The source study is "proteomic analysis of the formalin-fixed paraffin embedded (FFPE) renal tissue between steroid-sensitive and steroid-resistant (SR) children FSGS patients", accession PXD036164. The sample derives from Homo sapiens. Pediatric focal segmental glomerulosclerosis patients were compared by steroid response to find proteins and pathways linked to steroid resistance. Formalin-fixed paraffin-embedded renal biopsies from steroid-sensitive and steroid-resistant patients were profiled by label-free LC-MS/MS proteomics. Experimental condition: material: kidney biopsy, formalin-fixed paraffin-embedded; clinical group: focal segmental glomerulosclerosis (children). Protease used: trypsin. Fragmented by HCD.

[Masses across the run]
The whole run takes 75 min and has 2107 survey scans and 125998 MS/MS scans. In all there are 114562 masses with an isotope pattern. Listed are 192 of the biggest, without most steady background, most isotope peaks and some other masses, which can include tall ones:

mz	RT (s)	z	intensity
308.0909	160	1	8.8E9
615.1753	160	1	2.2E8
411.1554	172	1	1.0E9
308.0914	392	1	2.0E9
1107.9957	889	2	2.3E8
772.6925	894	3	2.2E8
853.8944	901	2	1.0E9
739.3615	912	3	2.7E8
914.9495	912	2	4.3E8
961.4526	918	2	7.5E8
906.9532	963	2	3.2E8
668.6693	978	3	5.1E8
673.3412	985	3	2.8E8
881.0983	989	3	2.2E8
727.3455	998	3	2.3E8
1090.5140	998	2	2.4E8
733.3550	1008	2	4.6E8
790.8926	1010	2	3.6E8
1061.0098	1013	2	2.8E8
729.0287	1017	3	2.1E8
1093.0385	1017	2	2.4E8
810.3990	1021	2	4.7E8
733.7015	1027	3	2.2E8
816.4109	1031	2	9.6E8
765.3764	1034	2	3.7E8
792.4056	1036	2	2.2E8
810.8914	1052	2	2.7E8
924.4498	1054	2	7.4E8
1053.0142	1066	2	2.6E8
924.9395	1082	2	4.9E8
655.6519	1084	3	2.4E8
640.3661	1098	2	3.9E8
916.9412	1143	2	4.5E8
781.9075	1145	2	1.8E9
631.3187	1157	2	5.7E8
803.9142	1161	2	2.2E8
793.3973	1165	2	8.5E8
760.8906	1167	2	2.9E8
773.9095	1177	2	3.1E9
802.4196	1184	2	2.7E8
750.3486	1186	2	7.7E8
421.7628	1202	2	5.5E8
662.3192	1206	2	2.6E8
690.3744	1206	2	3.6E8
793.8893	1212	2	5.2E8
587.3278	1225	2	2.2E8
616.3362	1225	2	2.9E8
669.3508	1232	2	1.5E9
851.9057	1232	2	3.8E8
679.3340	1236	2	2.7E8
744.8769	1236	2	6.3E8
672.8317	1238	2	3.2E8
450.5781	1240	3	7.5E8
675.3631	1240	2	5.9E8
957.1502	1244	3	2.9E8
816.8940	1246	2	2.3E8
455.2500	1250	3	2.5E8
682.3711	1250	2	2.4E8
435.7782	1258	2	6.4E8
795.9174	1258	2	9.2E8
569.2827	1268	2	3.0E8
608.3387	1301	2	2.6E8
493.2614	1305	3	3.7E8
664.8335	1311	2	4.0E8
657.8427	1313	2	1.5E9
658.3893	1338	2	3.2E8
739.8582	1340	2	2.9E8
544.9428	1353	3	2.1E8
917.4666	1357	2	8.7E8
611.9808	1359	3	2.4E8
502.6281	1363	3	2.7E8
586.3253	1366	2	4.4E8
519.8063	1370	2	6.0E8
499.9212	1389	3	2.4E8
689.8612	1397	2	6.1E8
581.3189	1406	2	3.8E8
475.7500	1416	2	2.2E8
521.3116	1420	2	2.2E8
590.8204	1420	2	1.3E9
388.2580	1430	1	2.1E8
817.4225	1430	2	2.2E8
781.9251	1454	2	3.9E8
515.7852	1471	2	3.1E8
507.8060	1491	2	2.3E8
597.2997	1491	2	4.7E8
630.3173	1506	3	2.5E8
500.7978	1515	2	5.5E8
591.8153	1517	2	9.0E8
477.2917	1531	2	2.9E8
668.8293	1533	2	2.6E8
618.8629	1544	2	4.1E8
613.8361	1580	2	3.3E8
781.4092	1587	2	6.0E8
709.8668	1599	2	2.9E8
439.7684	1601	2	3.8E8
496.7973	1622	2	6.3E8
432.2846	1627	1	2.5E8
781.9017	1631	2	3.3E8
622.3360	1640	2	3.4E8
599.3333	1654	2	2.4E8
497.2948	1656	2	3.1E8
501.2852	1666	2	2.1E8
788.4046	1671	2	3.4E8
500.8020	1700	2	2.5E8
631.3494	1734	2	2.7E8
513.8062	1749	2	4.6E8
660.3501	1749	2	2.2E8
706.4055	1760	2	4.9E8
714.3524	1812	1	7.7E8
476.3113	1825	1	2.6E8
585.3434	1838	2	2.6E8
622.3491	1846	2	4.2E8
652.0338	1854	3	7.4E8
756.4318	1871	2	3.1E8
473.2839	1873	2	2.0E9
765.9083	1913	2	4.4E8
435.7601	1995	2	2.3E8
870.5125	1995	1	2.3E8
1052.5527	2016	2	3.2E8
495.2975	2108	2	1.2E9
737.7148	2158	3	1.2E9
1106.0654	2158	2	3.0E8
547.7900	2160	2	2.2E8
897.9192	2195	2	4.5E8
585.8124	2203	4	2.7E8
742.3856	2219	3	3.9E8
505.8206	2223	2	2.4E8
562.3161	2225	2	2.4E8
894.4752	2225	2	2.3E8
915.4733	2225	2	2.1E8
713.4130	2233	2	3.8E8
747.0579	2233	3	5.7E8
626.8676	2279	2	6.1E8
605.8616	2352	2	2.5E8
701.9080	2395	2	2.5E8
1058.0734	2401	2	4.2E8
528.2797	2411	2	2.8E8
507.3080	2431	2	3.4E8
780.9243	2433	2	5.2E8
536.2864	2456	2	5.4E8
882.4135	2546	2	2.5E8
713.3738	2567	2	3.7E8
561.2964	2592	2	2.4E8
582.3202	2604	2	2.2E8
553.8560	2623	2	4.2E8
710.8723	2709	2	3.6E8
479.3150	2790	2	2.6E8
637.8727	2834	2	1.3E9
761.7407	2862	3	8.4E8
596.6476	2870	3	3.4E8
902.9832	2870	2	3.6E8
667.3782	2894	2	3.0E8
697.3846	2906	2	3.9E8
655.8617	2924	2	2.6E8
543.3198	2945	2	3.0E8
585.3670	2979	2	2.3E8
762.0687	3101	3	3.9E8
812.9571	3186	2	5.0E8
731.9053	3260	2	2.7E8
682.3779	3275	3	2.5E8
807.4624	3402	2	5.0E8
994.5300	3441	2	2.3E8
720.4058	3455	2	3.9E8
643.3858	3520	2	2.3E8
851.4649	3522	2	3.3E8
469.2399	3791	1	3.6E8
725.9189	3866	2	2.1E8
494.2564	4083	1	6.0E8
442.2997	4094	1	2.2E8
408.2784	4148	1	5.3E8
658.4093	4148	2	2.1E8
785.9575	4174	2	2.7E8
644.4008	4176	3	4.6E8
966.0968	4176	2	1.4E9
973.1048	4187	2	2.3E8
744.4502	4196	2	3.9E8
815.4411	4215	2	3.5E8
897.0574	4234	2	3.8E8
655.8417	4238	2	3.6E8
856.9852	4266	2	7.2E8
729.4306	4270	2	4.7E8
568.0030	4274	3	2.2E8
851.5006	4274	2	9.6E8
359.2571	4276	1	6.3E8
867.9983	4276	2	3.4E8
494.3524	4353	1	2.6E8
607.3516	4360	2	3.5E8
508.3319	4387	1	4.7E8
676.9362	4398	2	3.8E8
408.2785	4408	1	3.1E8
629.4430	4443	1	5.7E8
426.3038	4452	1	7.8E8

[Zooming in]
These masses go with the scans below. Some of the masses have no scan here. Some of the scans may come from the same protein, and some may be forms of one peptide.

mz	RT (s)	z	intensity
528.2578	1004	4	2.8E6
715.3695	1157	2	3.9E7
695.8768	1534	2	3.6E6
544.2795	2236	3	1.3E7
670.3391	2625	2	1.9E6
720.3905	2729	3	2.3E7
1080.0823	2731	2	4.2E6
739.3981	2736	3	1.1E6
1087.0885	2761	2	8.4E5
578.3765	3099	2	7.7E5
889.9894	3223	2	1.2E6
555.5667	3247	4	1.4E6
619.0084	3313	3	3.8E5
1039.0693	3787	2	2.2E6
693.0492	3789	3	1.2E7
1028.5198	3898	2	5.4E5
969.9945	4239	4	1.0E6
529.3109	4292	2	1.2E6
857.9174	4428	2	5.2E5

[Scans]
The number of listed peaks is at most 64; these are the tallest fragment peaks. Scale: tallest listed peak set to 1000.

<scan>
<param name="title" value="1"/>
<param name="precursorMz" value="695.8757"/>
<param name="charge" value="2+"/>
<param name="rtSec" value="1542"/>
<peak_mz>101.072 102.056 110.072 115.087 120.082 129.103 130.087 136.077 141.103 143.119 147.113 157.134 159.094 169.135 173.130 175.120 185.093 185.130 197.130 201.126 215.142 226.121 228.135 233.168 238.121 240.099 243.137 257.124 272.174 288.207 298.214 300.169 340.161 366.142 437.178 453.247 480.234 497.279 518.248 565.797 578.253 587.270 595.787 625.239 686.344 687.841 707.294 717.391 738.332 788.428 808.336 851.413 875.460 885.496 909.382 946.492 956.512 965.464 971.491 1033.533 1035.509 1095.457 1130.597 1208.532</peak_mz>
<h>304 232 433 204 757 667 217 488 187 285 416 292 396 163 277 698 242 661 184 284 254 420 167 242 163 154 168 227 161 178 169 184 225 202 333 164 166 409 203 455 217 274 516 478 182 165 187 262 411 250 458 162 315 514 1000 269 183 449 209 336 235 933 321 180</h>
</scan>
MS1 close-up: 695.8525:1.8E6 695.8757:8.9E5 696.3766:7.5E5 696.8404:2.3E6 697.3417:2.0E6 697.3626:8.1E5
Best match: LFPSASATEAIQR
Assignment confidence: very strong, 99%
Other candidates: none
Protein: NLR family member X1 (NLRX1, Q86UT6)
Identified fragments: 101.072 imm. Q, 102.056 imm. E, 120.082 imm. F, 175.120 y1, 233.168 a2, 565.797 y11 2+, 717.391 y6, 788.428 y7, 875.460 y8, 946.492 y9, 1033.533 y10, 1130.597 y11

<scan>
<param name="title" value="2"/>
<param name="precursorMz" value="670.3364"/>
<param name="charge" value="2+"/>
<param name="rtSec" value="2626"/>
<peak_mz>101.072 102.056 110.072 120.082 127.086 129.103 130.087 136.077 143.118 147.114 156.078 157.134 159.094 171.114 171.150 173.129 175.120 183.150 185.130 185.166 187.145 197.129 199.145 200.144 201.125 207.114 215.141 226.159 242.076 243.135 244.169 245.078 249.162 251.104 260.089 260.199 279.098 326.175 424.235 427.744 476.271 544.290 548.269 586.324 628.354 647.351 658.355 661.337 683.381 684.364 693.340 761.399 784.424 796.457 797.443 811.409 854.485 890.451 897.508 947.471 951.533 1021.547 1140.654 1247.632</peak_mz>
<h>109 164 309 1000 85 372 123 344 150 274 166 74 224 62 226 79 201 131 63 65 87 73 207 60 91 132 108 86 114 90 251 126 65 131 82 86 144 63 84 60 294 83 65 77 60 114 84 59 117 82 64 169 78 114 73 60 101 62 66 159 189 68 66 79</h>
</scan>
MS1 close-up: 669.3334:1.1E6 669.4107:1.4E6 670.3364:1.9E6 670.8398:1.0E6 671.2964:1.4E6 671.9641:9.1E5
Best match: GSDEPPVFLEIH
Assignment confidence: moderate, 75%
Other candidates: none
Protein: Cytosol aminopeptidase (LAP3, P28838), if the peptide is right
Identified fragments: 102.056 imm. E, 110.072 imm. H, 120.082 imm. F, 156.078 y1, 242.076 b3-H2O, 260.089 b3, 427.744 y7 2+, 476.271 y8 2+, 586.324 internal-PVFLE, 658.355 y5, 683.381 internal-PPVFLE, 854.485 y7, 951.533 y8

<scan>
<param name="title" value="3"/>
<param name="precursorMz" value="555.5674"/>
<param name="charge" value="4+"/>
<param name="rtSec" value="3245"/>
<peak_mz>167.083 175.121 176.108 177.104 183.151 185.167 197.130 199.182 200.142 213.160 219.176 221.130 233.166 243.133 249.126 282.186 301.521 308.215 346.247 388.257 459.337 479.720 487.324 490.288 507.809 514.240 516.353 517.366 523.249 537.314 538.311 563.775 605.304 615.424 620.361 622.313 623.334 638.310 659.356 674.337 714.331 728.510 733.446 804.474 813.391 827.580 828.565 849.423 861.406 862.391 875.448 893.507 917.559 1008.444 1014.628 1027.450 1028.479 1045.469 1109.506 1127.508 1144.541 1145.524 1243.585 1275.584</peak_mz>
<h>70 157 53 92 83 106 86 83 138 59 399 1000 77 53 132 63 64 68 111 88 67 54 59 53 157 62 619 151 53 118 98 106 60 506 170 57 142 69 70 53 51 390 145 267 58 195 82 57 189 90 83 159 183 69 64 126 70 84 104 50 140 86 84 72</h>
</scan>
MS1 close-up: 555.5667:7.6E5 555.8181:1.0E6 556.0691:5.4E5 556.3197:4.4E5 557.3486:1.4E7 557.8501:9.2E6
Best match: TFYGLHQDFPSVVLVGLGK(+14.02)K
Assignment confidence: very weak, 35%
Other candidates: none
Protein: Cytosol aminopeptidase (LAP3, P28838), if the peptide is right
Identified fragments: 221.130 a2, 249.126 b2, 308.215 y6 2+, 346.247 y3, 459.337 y4, 516.353 y5, 615.424 y6, 728.510 y7, 827.580 y8, 1109.506 b9, 1275.584 b11-H2O

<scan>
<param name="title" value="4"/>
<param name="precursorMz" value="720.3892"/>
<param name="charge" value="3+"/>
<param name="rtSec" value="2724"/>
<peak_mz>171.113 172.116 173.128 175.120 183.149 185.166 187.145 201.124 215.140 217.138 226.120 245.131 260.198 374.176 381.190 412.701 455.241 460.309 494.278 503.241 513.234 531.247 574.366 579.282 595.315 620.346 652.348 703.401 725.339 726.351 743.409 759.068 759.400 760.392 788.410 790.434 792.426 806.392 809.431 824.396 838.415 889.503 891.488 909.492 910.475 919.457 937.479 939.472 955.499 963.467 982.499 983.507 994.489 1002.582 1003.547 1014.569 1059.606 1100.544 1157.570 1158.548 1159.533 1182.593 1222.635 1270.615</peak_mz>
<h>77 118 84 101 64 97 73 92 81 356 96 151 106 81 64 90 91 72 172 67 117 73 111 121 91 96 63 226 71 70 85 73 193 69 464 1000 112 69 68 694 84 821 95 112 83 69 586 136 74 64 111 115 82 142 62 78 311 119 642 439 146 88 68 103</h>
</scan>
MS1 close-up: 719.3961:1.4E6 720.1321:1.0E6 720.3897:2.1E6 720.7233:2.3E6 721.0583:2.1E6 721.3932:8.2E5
Best match: VGSHITGGDIYGIVSENSLIK
Assignment confidence: very strong, 99%
Other candidates: none
Protein: V-type proton ATPase catalytic subunit A (ATP6V1A, P38606)
Identified fragments: 171.113 internal-GI, 173.128 internal-SL-CO, 187.145 y3 2+, 201.124 internal-SL, 215.140 internal-IT, 226.120 b3-H2O, 260.198 y2, 381.190 b4, 412.701 b9 2+, 460.309 y4, 494.278 b5, 574.366 y5, 579.282 b12 2+, 595.315 b6, 652.348 b7, 703.401 y6, 790.434 y7, 806.392 b9-H2O, 824.396 b9, 889.503 y8, 919.457 b10-H2O, 937.479 b10, 1002.582 y9, 1059.606 y10, 1100.544 b11, 1157.570 b12

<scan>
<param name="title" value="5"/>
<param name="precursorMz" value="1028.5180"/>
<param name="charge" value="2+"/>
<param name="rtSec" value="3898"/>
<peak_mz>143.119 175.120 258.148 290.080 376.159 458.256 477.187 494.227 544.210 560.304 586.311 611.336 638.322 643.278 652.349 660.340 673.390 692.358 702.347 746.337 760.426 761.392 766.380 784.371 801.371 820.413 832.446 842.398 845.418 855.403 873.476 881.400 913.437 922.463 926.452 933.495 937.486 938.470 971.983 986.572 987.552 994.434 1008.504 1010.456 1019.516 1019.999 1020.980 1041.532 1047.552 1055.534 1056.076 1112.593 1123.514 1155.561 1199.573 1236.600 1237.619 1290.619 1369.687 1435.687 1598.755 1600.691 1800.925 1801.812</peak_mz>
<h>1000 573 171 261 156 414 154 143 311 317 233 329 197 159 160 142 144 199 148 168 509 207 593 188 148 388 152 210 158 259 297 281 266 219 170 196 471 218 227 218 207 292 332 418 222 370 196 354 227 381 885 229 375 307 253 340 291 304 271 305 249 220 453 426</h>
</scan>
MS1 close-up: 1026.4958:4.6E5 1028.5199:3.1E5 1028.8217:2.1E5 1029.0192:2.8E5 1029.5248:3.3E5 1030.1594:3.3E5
Best match: IK(+14.02)SDYAQLLEDMQNAFR
Assignment confidence: moderate, 70%
Other candidates: IKSD(+14.02)YAQLLEDMQNAFR - very weak, 20%
The peaks do not settle the modification site.
Protein: V-type proton ATPase catalytic subunit A (ATP6V1A, P38606)
Identified fragments under the best match: 175.120 y1, 458.256 b4, 692.358 b6, 702.347 b12-H2O 2+, 766.380 y6, 820.413 b7, 881.400 y7, 933.495 b8, 971.983 y16 2+, 1019.516 p-H2O 2+, 1019.999 p-NH3 2+, 1123.514 y9, 1236.600 y10, 1435.687 y12, 1598.755 y13

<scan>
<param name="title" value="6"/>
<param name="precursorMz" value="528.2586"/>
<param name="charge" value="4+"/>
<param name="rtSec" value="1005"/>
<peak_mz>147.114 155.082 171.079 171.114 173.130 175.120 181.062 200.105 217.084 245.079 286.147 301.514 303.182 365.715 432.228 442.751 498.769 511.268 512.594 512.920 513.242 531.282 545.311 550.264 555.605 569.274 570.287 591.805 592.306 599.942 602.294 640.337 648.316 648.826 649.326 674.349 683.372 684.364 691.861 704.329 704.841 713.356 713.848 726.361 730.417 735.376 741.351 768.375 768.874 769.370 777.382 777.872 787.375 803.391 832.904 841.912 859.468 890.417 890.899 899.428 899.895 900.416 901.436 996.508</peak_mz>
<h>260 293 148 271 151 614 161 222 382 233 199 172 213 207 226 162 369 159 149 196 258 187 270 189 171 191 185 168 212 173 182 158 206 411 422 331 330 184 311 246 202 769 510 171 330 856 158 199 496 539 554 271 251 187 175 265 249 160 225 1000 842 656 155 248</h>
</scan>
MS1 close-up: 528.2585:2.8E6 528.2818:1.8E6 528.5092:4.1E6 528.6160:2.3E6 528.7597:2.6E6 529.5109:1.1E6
Best match: AAGIDEQENWHEGK(+14.02)ENIR
Assignment confidence: weak, 50%
Other candidates: AAGIDEQENWHEGKE(+14.02)NIR - weak, 40%
The peaks do not settle the modification site.
Protein: Cytosol aminopeptidase (LAP3, P28838)
Identified fragments under the best match: 175.120 y1, 200.105 b3, 365.715 y6 2+, 498.769 y8 2+, 531.282 y4, 591.805 y9 2+, 592.306 y9 2+ M+1, 599.942 y14 3+, 648.826 y10 2+, 649.326 y10 2+ M+1, 704.329 y11-H2O 2+, 704.841 y11-NH3 2+, 713.356 y11 2+, 730.417 y6, 768.375 y12-H2O 2+, 768.874 y12-NH3 2+, 769.370 y12-NH3 2+ M+1, 777.382 y12 2+, 832.904 y13-H2O 2+, 841.912 y13 2+, 859.468 y7, 890.417 y14-H2O 2+, 890.899 y14-NH3 2+, 899.428 y14 2+, 996.508 y8

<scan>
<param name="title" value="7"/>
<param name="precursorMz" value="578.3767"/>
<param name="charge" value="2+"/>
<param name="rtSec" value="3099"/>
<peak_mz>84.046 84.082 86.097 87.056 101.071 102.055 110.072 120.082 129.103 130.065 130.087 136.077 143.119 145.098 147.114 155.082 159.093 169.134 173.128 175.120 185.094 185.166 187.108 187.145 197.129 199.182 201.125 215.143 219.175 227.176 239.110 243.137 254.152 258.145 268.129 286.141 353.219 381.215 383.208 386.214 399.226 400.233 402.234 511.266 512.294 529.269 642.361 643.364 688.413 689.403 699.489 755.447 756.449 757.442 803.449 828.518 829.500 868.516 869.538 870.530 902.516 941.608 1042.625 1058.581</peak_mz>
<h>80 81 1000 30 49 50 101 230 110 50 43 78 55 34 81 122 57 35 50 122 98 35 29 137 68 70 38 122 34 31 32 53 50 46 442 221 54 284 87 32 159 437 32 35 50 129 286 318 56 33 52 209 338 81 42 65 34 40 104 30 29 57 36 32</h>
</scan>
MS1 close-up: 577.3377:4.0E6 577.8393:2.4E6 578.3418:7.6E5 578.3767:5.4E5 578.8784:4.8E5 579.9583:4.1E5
Best match: ITLEVAK(+27.99)LIK
Assignment confidence: weak, 40%
Other candidates: none
Protein: V-type proton ATPase catalytic subunit A (ATP6V1A, P38606), if the peptide is right
Identified fragments: 84.046 imm. E-H2O, 84.082 imm. K-NH3, 86.097 imm. L/I, 102.055 imm. E, 129.103 y1-H2O, 130.087 y1-NH3, 147.114 y1, 187.145 a2, 197.129 b2-H2O, 215.143 b2, 699.489 y6, 828.518 y7, 941.608 y8

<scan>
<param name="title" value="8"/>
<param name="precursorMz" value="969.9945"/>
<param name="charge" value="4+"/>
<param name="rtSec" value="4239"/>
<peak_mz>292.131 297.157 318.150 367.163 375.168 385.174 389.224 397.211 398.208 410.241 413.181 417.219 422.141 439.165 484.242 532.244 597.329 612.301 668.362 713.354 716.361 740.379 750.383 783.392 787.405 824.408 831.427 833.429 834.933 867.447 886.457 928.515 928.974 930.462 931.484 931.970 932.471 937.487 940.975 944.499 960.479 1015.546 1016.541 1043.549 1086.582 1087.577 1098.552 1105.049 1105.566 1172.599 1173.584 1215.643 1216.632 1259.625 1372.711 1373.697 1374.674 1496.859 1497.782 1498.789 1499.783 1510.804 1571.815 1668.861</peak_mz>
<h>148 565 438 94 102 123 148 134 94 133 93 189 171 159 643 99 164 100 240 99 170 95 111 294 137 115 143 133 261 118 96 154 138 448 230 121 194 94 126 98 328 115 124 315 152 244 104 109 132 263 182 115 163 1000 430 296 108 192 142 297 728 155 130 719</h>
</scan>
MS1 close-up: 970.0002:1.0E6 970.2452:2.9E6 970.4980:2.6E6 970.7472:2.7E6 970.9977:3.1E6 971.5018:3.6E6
Best match: VM(+15.99)AVDALASSHPLSTPASEINTPAQISELFDAISYSK
Assignment confidence: very strong, 99%
Other candidates: none
Protein: Aminopeptidase N (ANPEP, P15144)
Identified fragments: 297.157 internal-PAQ, 318.150 b3, 385.174 internal-PASE, 389.224 a4, 397.211 y3, 398.208 internal-TPAQ, 410.241 internal-PAQI, 417.219 b4, 484.242 y4, 532.244 b5, 597.329 y5, 612.301 internal-PASEIN, 668.362 y6, 716.361 b7, 783.392 y7, 787.405 b8, 834.933 y15 2+, 930.462 y8, 1043.549 y9, 1098.552 y20-NH3 2+, 1105.049 b22 2+, 1172.599 y10, 1259.625 y11, 1372.711 y12, 1571.815 y14, 1668.861 y15

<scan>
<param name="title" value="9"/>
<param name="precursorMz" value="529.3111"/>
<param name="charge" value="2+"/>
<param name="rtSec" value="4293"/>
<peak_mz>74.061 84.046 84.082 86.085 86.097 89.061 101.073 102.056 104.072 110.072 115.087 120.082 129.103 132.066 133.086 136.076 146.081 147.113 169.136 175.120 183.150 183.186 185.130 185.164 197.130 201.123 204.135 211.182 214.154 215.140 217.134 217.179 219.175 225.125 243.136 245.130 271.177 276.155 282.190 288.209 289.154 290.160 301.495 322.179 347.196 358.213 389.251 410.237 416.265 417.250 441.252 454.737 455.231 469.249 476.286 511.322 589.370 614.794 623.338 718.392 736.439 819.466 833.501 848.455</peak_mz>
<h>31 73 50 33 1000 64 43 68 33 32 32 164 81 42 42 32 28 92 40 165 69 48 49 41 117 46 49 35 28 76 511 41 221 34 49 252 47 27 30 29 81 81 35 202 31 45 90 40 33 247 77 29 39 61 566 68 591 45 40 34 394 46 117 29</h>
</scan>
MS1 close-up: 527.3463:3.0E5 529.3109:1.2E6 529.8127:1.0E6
Best match: (-17.03)-QLPFLSTLR
Assignment confidence: very strong, 99%
Other candidates: none
Protein: Spermatogenesis-associated protein 20 (SPATA20, Q8TB22)
Identified fragments: 74.061 imm. T, 84.046 a1, 86.097 imm. L/I, 101.073 imm. Q, 120.082 imm. F, 175.120 y1, 197.130 a2, 201.123 internal-LS, 215.140 internal-TL, 217.134 internal-PF-CO, 225.125 b2, 245.130 internal-PF, 271.177 y2-NH3, 288.209 y2, 322.179 b3, 358.213 internal-LPF, 389.251 y3, 417.250 y7 2+, 441.252 a4, 469.249 b4, 476.286 y4, 589.370 y5, 736.439 y6, 833.501 y7

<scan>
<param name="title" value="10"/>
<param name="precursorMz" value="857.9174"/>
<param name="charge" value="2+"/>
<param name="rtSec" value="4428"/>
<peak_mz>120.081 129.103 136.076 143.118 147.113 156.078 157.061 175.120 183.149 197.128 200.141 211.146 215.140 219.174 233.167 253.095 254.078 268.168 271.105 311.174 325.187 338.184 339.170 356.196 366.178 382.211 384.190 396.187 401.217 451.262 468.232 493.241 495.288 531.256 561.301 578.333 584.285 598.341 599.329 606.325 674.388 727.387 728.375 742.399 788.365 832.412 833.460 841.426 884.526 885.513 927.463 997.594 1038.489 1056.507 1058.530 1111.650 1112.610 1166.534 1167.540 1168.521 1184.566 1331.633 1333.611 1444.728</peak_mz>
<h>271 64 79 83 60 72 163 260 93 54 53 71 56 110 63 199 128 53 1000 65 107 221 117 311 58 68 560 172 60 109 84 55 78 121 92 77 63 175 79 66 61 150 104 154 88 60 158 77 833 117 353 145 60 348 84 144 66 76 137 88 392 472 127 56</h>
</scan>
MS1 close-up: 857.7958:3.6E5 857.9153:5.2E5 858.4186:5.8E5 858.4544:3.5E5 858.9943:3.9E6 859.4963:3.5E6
Best match: (+27.99)-QNLFQEAEEFLYR
Assignment confidence: strong, 90%
Other candidates: none
Protein: Proteasome activator complex subunit 2 (PSME2, Q9UL46)
Identified fragments: 120.081 imm. F, 136.076 imm. Y, 157.061 b1, 175.120 y1, 253.095 b2-H2O, 254.078 b2-NH3, 271.105 b2, 338.184 y2, 356.196 a3, 366.178 b3-H2O, 384.190 b3, 451.262 y3, 531.256 b4, 598.341 y4, 727.387 y5, 788.365 b6, 927.463 y7, 1038.489 y8-H2O, 1056.507 y8, 1167.540 y9-NH3, 1184.566 y9, 1331.633 y10, 1444.728 y11

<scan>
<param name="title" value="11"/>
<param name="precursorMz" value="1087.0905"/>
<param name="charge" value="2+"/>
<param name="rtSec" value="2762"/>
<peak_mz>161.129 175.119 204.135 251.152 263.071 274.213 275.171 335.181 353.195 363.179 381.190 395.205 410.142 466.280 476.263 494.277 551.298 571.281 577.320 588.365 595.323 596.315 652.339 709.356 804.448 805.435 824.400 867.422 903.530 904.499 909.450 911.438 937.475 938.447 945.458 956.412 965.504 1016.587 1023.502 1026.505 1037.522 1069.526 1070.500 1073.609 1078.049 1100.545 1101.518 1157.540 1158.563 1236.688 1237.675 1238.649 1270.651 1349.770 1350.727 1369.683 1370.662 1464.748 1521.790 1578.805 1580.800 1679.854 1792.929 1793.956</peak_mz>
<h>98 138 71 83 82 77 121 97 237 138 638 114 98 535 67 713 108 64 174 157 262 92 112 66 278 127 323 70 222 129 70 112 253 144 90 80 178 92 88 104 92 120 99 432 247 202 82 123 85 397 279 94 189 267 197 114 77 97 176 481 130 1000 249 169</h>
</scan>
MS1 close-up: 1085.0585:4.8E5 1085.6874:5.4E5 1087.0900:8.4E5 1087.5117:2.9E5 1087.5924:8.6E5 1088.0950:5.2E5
Best match: no peptide assigned

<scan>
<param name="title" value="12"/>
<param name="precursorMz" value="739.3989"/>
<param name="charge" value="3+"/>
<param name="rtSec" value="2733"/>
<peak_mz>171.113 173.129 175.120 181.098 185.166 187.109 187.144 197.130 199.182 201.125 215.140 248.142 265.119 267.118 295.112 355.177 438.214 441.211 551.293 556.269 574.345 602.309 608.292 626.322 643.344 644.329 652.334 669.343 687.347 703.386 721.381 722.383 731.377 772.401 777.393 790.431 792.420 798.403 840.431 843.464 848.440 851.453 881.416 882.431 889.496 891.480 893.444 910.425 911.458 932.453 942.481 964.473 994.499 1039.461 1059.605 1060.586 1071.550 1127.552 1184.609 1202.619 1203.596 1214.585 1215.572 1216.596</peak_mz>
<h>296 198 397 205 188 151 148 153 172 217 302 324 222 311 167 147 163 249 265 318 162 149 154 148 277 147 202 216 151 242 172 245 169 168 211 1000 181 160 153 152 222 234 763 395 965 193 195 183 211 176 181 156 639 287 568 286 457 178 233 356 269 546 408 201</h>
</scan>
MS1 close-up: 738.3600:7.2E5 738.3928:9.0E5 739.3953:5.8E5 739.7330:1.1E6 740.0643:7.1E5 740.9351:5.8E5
Relative to scan 4, the neutral mass is about 57.03 Da heavier. The peaks in common include that scan's y3 2+, y6, y7, y8 and y10. Shifted by that mass, divided by the ion's charge: scan 4's b4 to 438.214, b5 to 551.293, b6 to 652.334, b9 to 881.416, b9 2+ to 441.211.
Best match: VGSH(+57.02)ITGGDIYGIVSENSLIK
Assignment confidence: weak, 60%
Other candidates: (+57.02)-VGSHITGGDIYGIVSENSLIK - very weak, 5%
The peaks do not settle the modification site.
Protein: V-type proton ATPase catalytic subunit A (ATP6V1A, P38606), if the peptide is right
Identified fragments under the best match: 187.144 y3 2+, 438.214 b4, 441.211 b9 2+, 551.293 b5, 574.345 y5, 652.334 b6, 703.386 y6, 790.431 y7, 881.416 b9, 889.496 y8, 994.499 b10, 1059.605 y10, 1214.585 b12

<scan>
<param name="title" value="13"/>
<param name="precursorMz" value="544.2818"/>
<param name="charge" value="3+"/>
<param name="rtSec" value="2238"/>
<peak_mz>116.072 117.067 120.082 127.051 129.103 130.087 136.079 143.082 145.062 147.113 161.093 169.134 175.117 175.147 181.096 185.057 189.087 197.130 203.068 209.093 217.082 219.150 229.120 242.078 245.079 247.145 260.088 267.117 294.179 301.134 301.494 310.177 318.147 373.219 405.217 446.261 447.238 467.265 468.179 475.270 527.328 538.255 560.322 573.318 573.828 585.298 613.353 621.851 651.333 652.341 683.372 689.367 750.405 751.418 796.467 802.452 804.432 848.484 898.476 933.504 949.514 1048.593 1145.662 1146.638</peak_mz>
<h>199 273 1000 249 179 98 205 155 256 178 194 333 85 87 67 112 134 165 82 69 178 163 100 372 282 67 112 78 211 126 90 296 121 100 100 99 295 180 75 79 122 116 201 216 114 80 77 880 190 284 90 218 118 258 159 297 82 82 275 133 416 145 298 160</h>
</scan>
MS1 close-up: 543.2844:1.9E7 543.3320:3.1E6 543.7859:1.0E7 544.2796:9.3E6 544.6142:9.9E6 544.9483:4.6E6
Best match: GSDEPPVFLEIHYK
Assignment confidence: very strong, 99%
Other candidates: none
Protein: Cytosol aminopeptidase (LAP3, P28838)
Identified fragments: 117.067 a2, 120.082 imm. F, 127.051 b2-H2O, 129.103 y1-H2O, 130.087 y1-NH3, 136.079 imm. Y, 145.062 b2, 147.113 y1, 169.134 internal-PV-CO, 185.057 internal-SD-H2O, 197.130 internal-PV, 203.068 internal-SD, 217.082 internal-DE-CO, 219.150 internal-VF-CO, 242.078 b3-H2O, 245.079 internal-DE, 247.145 internal-VF, 260.088 b3, 310.177 y2, 447.238 y3, 468.179 b5-H2O, 475.270 y7 2+, 560.322 y4, 573.318 y9 2+, 621.851 y10 2+, 689.367 y5, 802.452 y6, 949.514 y7, 1048.593 y8

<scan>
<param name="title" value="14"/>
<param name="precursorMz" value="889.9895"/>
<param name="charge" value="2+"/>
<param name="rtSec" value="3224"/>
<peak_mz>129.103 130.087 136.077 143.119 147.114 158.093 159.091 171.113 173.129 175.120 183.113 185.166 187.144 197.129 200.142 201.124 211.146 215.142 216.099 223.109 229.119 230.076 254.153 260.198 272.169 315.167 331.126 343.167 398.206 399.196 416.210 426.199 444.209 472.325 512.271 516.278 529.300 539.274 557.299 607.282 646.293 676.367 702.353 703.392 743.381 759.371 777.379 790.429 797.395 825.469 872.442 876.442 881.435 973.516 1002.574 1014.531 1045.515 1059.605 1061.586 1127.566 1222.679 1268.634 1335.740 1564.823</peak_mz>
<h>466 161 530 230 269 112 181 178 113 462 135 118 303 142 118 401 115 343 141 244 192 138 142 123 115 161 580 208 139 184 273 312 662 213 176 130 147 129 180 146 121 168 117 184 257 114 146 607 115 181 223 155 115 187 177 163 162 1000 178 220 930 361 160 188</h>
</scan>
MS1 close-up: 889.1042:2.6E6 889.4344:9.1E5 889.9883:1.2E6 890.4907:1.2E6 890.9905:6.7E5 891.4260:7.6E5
Against scan 4, the neutral mass is about 380.18 Da lighter. The peaks in common include scan 4's y2, y6, y7, y9 and y10. Shifted by that mass: scan 4's b9 to 444.209 (b5 here), b10 to 557.299 (b6 here), b12 to 777.379 (b8 here).
Best match: ITGGDIYGIVSENSLIK
Assignment confidence: very strong, 99%
Other candidates: none
Protein: V-type proton ATPase catalytic subunit A (ATP6V1A, P38606)
Identified fragments: 129.103 y1-H2O, 130.087 y1-NH3, 136.077 imm. Y, 143.119 internal-GI-CO, 147.114 y1, 171.113 internal-GI, 173.129 internal-SL-CO, 183.113 internal-SL-H2O, 187.144 a2, 197.129 b2-H2O, 201.124 internal-SL, 215.142 b2, 216.099 internal-TGG, 229.119 internal-DI, 230.076 internal-GGD, 254.153 b3-H2O, 260.198 y2, 315.167 internal-NSL, 331.126 internal-SEN, 426.199 b5-H2O, 444.209 b5, 529.300 a6, 539.274 b6-H2O, 557.299 b6, 702.353 b7-H2O, 703.392 y6, 759.371 b8-H2O, 777.379 b8, 790.429 y7, 872.442 b9-H2O, 1002.574 y9, 1059.605 y10, 1222.679 y11, 1335.740 y12, 1564.823 y15

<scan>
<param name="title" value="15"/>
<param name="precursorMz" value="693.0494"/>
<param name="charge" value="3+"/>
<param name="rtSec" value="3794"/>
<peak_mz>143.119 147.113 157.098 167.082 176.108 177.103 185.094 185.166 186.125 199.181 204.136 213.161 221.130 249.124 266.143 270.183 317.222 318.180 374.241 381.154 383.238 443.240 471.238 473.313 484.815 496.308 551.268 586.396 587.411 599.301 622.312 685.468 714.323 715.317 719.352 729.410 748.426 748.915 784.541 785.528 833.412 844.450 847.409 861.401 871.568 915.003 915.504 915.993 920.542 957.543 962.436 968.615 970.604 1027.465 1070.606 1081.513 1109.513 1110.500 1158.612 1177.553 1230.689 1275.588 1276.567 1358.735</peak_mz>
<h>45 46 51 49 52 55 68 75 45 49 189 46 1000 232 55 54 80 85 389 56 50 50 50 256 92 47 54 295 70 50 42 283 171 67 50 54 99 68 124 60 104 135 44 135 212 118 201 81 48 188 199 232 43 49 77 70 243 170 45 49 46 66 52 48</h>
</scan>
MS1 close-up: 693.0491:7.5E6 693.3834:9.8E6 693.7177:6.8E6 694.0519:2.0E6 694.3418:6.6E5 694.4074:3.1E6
Best match: TFYGLHQDFPSVVLVGLGK
Assignment confidence: very strong, 99%
Other candidates: none
Protein: Cytosol aminopeptidase (LAP3, P28838)
Identified fragments: 147.113 y1, 157.098 internal-VG, 167.082 internal-PS-H2O, 185.094 internal-PS, 185.166 internal-VL-CO, 186.125 y2-H2O, 204.136 y2, 213.161 internal-VL, 221.130 a2, 249.124 b2, 270.183 internal-LVG, 317.222 y3, 374.241 y4, 381.154 internal-HQD, 471.238 internal-YGLH, 473.313 y5, 484.815 y10 2+, 586.396 y6, 685.468 y7, 719.352 b6, 748.426 y14 2+, 784.541 y8, 847.409 b7, 871.568 y9, 915.003 y17 2+, 915.504 y17 2+ M+1, 962.436 b8, 968.615 y10, 1081.513 a9, 1109.513 b9, 1230.689 y12, 1275.588 b11-H2O, 1276.567 b11-NH3

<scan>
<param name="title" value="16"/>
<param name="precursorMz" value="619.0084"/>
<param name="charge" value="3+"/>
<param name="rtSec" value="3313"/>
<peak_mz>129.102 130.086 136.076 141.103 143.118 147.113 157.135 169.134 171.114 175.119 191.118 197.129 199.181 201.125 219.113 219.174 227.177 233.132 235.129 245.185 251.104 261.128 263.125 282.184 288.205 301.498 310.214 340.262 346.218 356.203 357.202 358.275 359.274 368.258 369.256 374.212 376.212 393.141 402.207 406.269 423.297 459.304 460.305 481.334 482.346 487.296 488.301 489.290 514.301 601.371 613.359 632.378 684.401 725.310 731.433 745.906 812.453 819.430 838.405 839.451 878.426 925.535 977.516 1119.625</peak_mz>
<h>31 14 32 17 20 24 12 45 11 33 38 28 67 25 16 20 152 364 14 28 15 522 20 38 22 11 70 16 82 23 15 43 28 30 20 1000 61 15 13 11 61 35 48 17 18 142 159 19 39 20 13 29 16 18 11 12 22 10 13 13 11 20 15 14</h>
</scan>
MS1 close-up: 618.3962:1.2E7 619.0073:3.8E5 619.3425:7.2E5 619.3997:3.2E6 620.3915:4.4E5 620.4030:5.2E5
Best match: AFEQFLGHLQAVPELR
Assignment confidence: strong, 90%
Other candidates: none
Protein: Sorting nexin-21 (SNX21, Q969T3)
Identified fragments: 175.119 y1, 191.118 a2, 219.113 b2, 288.205 y2, 514.301 y4, 613.359 y5, 684.401 y6, 745.906 y13-NH3 2+, 812.453 y7, 925.535 y8, 1119.625 y10

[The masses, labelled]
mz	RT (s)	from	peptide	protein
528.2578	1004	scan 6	AAGIDEQENWHEGK(+14.02)ENIR (site uncertain)	LAP3
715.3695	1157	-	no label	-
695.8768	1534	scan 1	LFPSASATEAIQR	NLRX1
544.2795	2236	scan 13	GSDEPPVFLEIHYK	LAP3
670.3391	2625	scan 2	GSDEPPVFLEIH (uncertain)	LAP3, if the peptide is right
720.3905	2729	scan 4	VGSHITGGDIYGIVSENSLIK	ATP6V1A
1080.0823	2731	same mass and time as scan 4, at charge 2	VGSHITGGDIYGIVSENSLIK	ATP6V1A
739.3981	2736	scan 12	VGSH(+57.02)ITGGDIYGIVSENSLIK (uncertain)	ATP6V1A, if the peptide is right
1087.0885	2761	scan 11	no label	-
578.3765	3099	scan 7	ITLEVAK(+27.99)LIK (only a guess)	ATP6V1A, if the peptide is right
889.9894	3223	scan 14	ITGGDIYGIVSENSLIK	ATP6V1A
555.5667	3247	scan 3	TFYGLHQDFPSVVLVGLGK(+14.02)K (only a guess)	LAP3, if the peptide is right
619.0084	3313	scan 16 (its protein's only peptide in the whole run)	AFEQFLGHLQAVPELR	SNX21 (rests on one peptide)
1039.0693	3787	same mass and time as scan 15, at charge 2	TFYGLHQDFPSVVLVGLGK	LAP3
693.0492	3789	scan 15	TFYGLHQDFPSVVLVGLGK	LAP3
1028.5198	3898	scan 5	IK(+14.02)SDYAQLLEDMQNAFR (site uncertain)	ATP6V1A
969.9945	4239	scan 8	VM(+15.99)AVDALASSHPLSTPASEINTPAQISELFDAISYSK	ANPEP
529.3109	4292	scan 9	(-17.03)-QLPFLSTLR	SPATA20
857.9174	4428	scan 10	(+27.99)-QNLFQEAEEFLYR	PSME2

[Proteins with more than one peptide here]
- Scans 4, 5 and 14: 3 peptides of V-type proton ATPase catalytic subunit A (ATP6V1A, P38606). These scans cover residues 143-163 and 597-613 of its 617 residues. Scans 7 and 12 may belong here too.
- Scans 6, 13 and 15: 3 peptides of Cytosol aminopeptidase (LAP3, P28838). These scans cover residues 85-103, 105-122 and 254-267 of its 519 residues. Scans 2 and 3 may belong here too.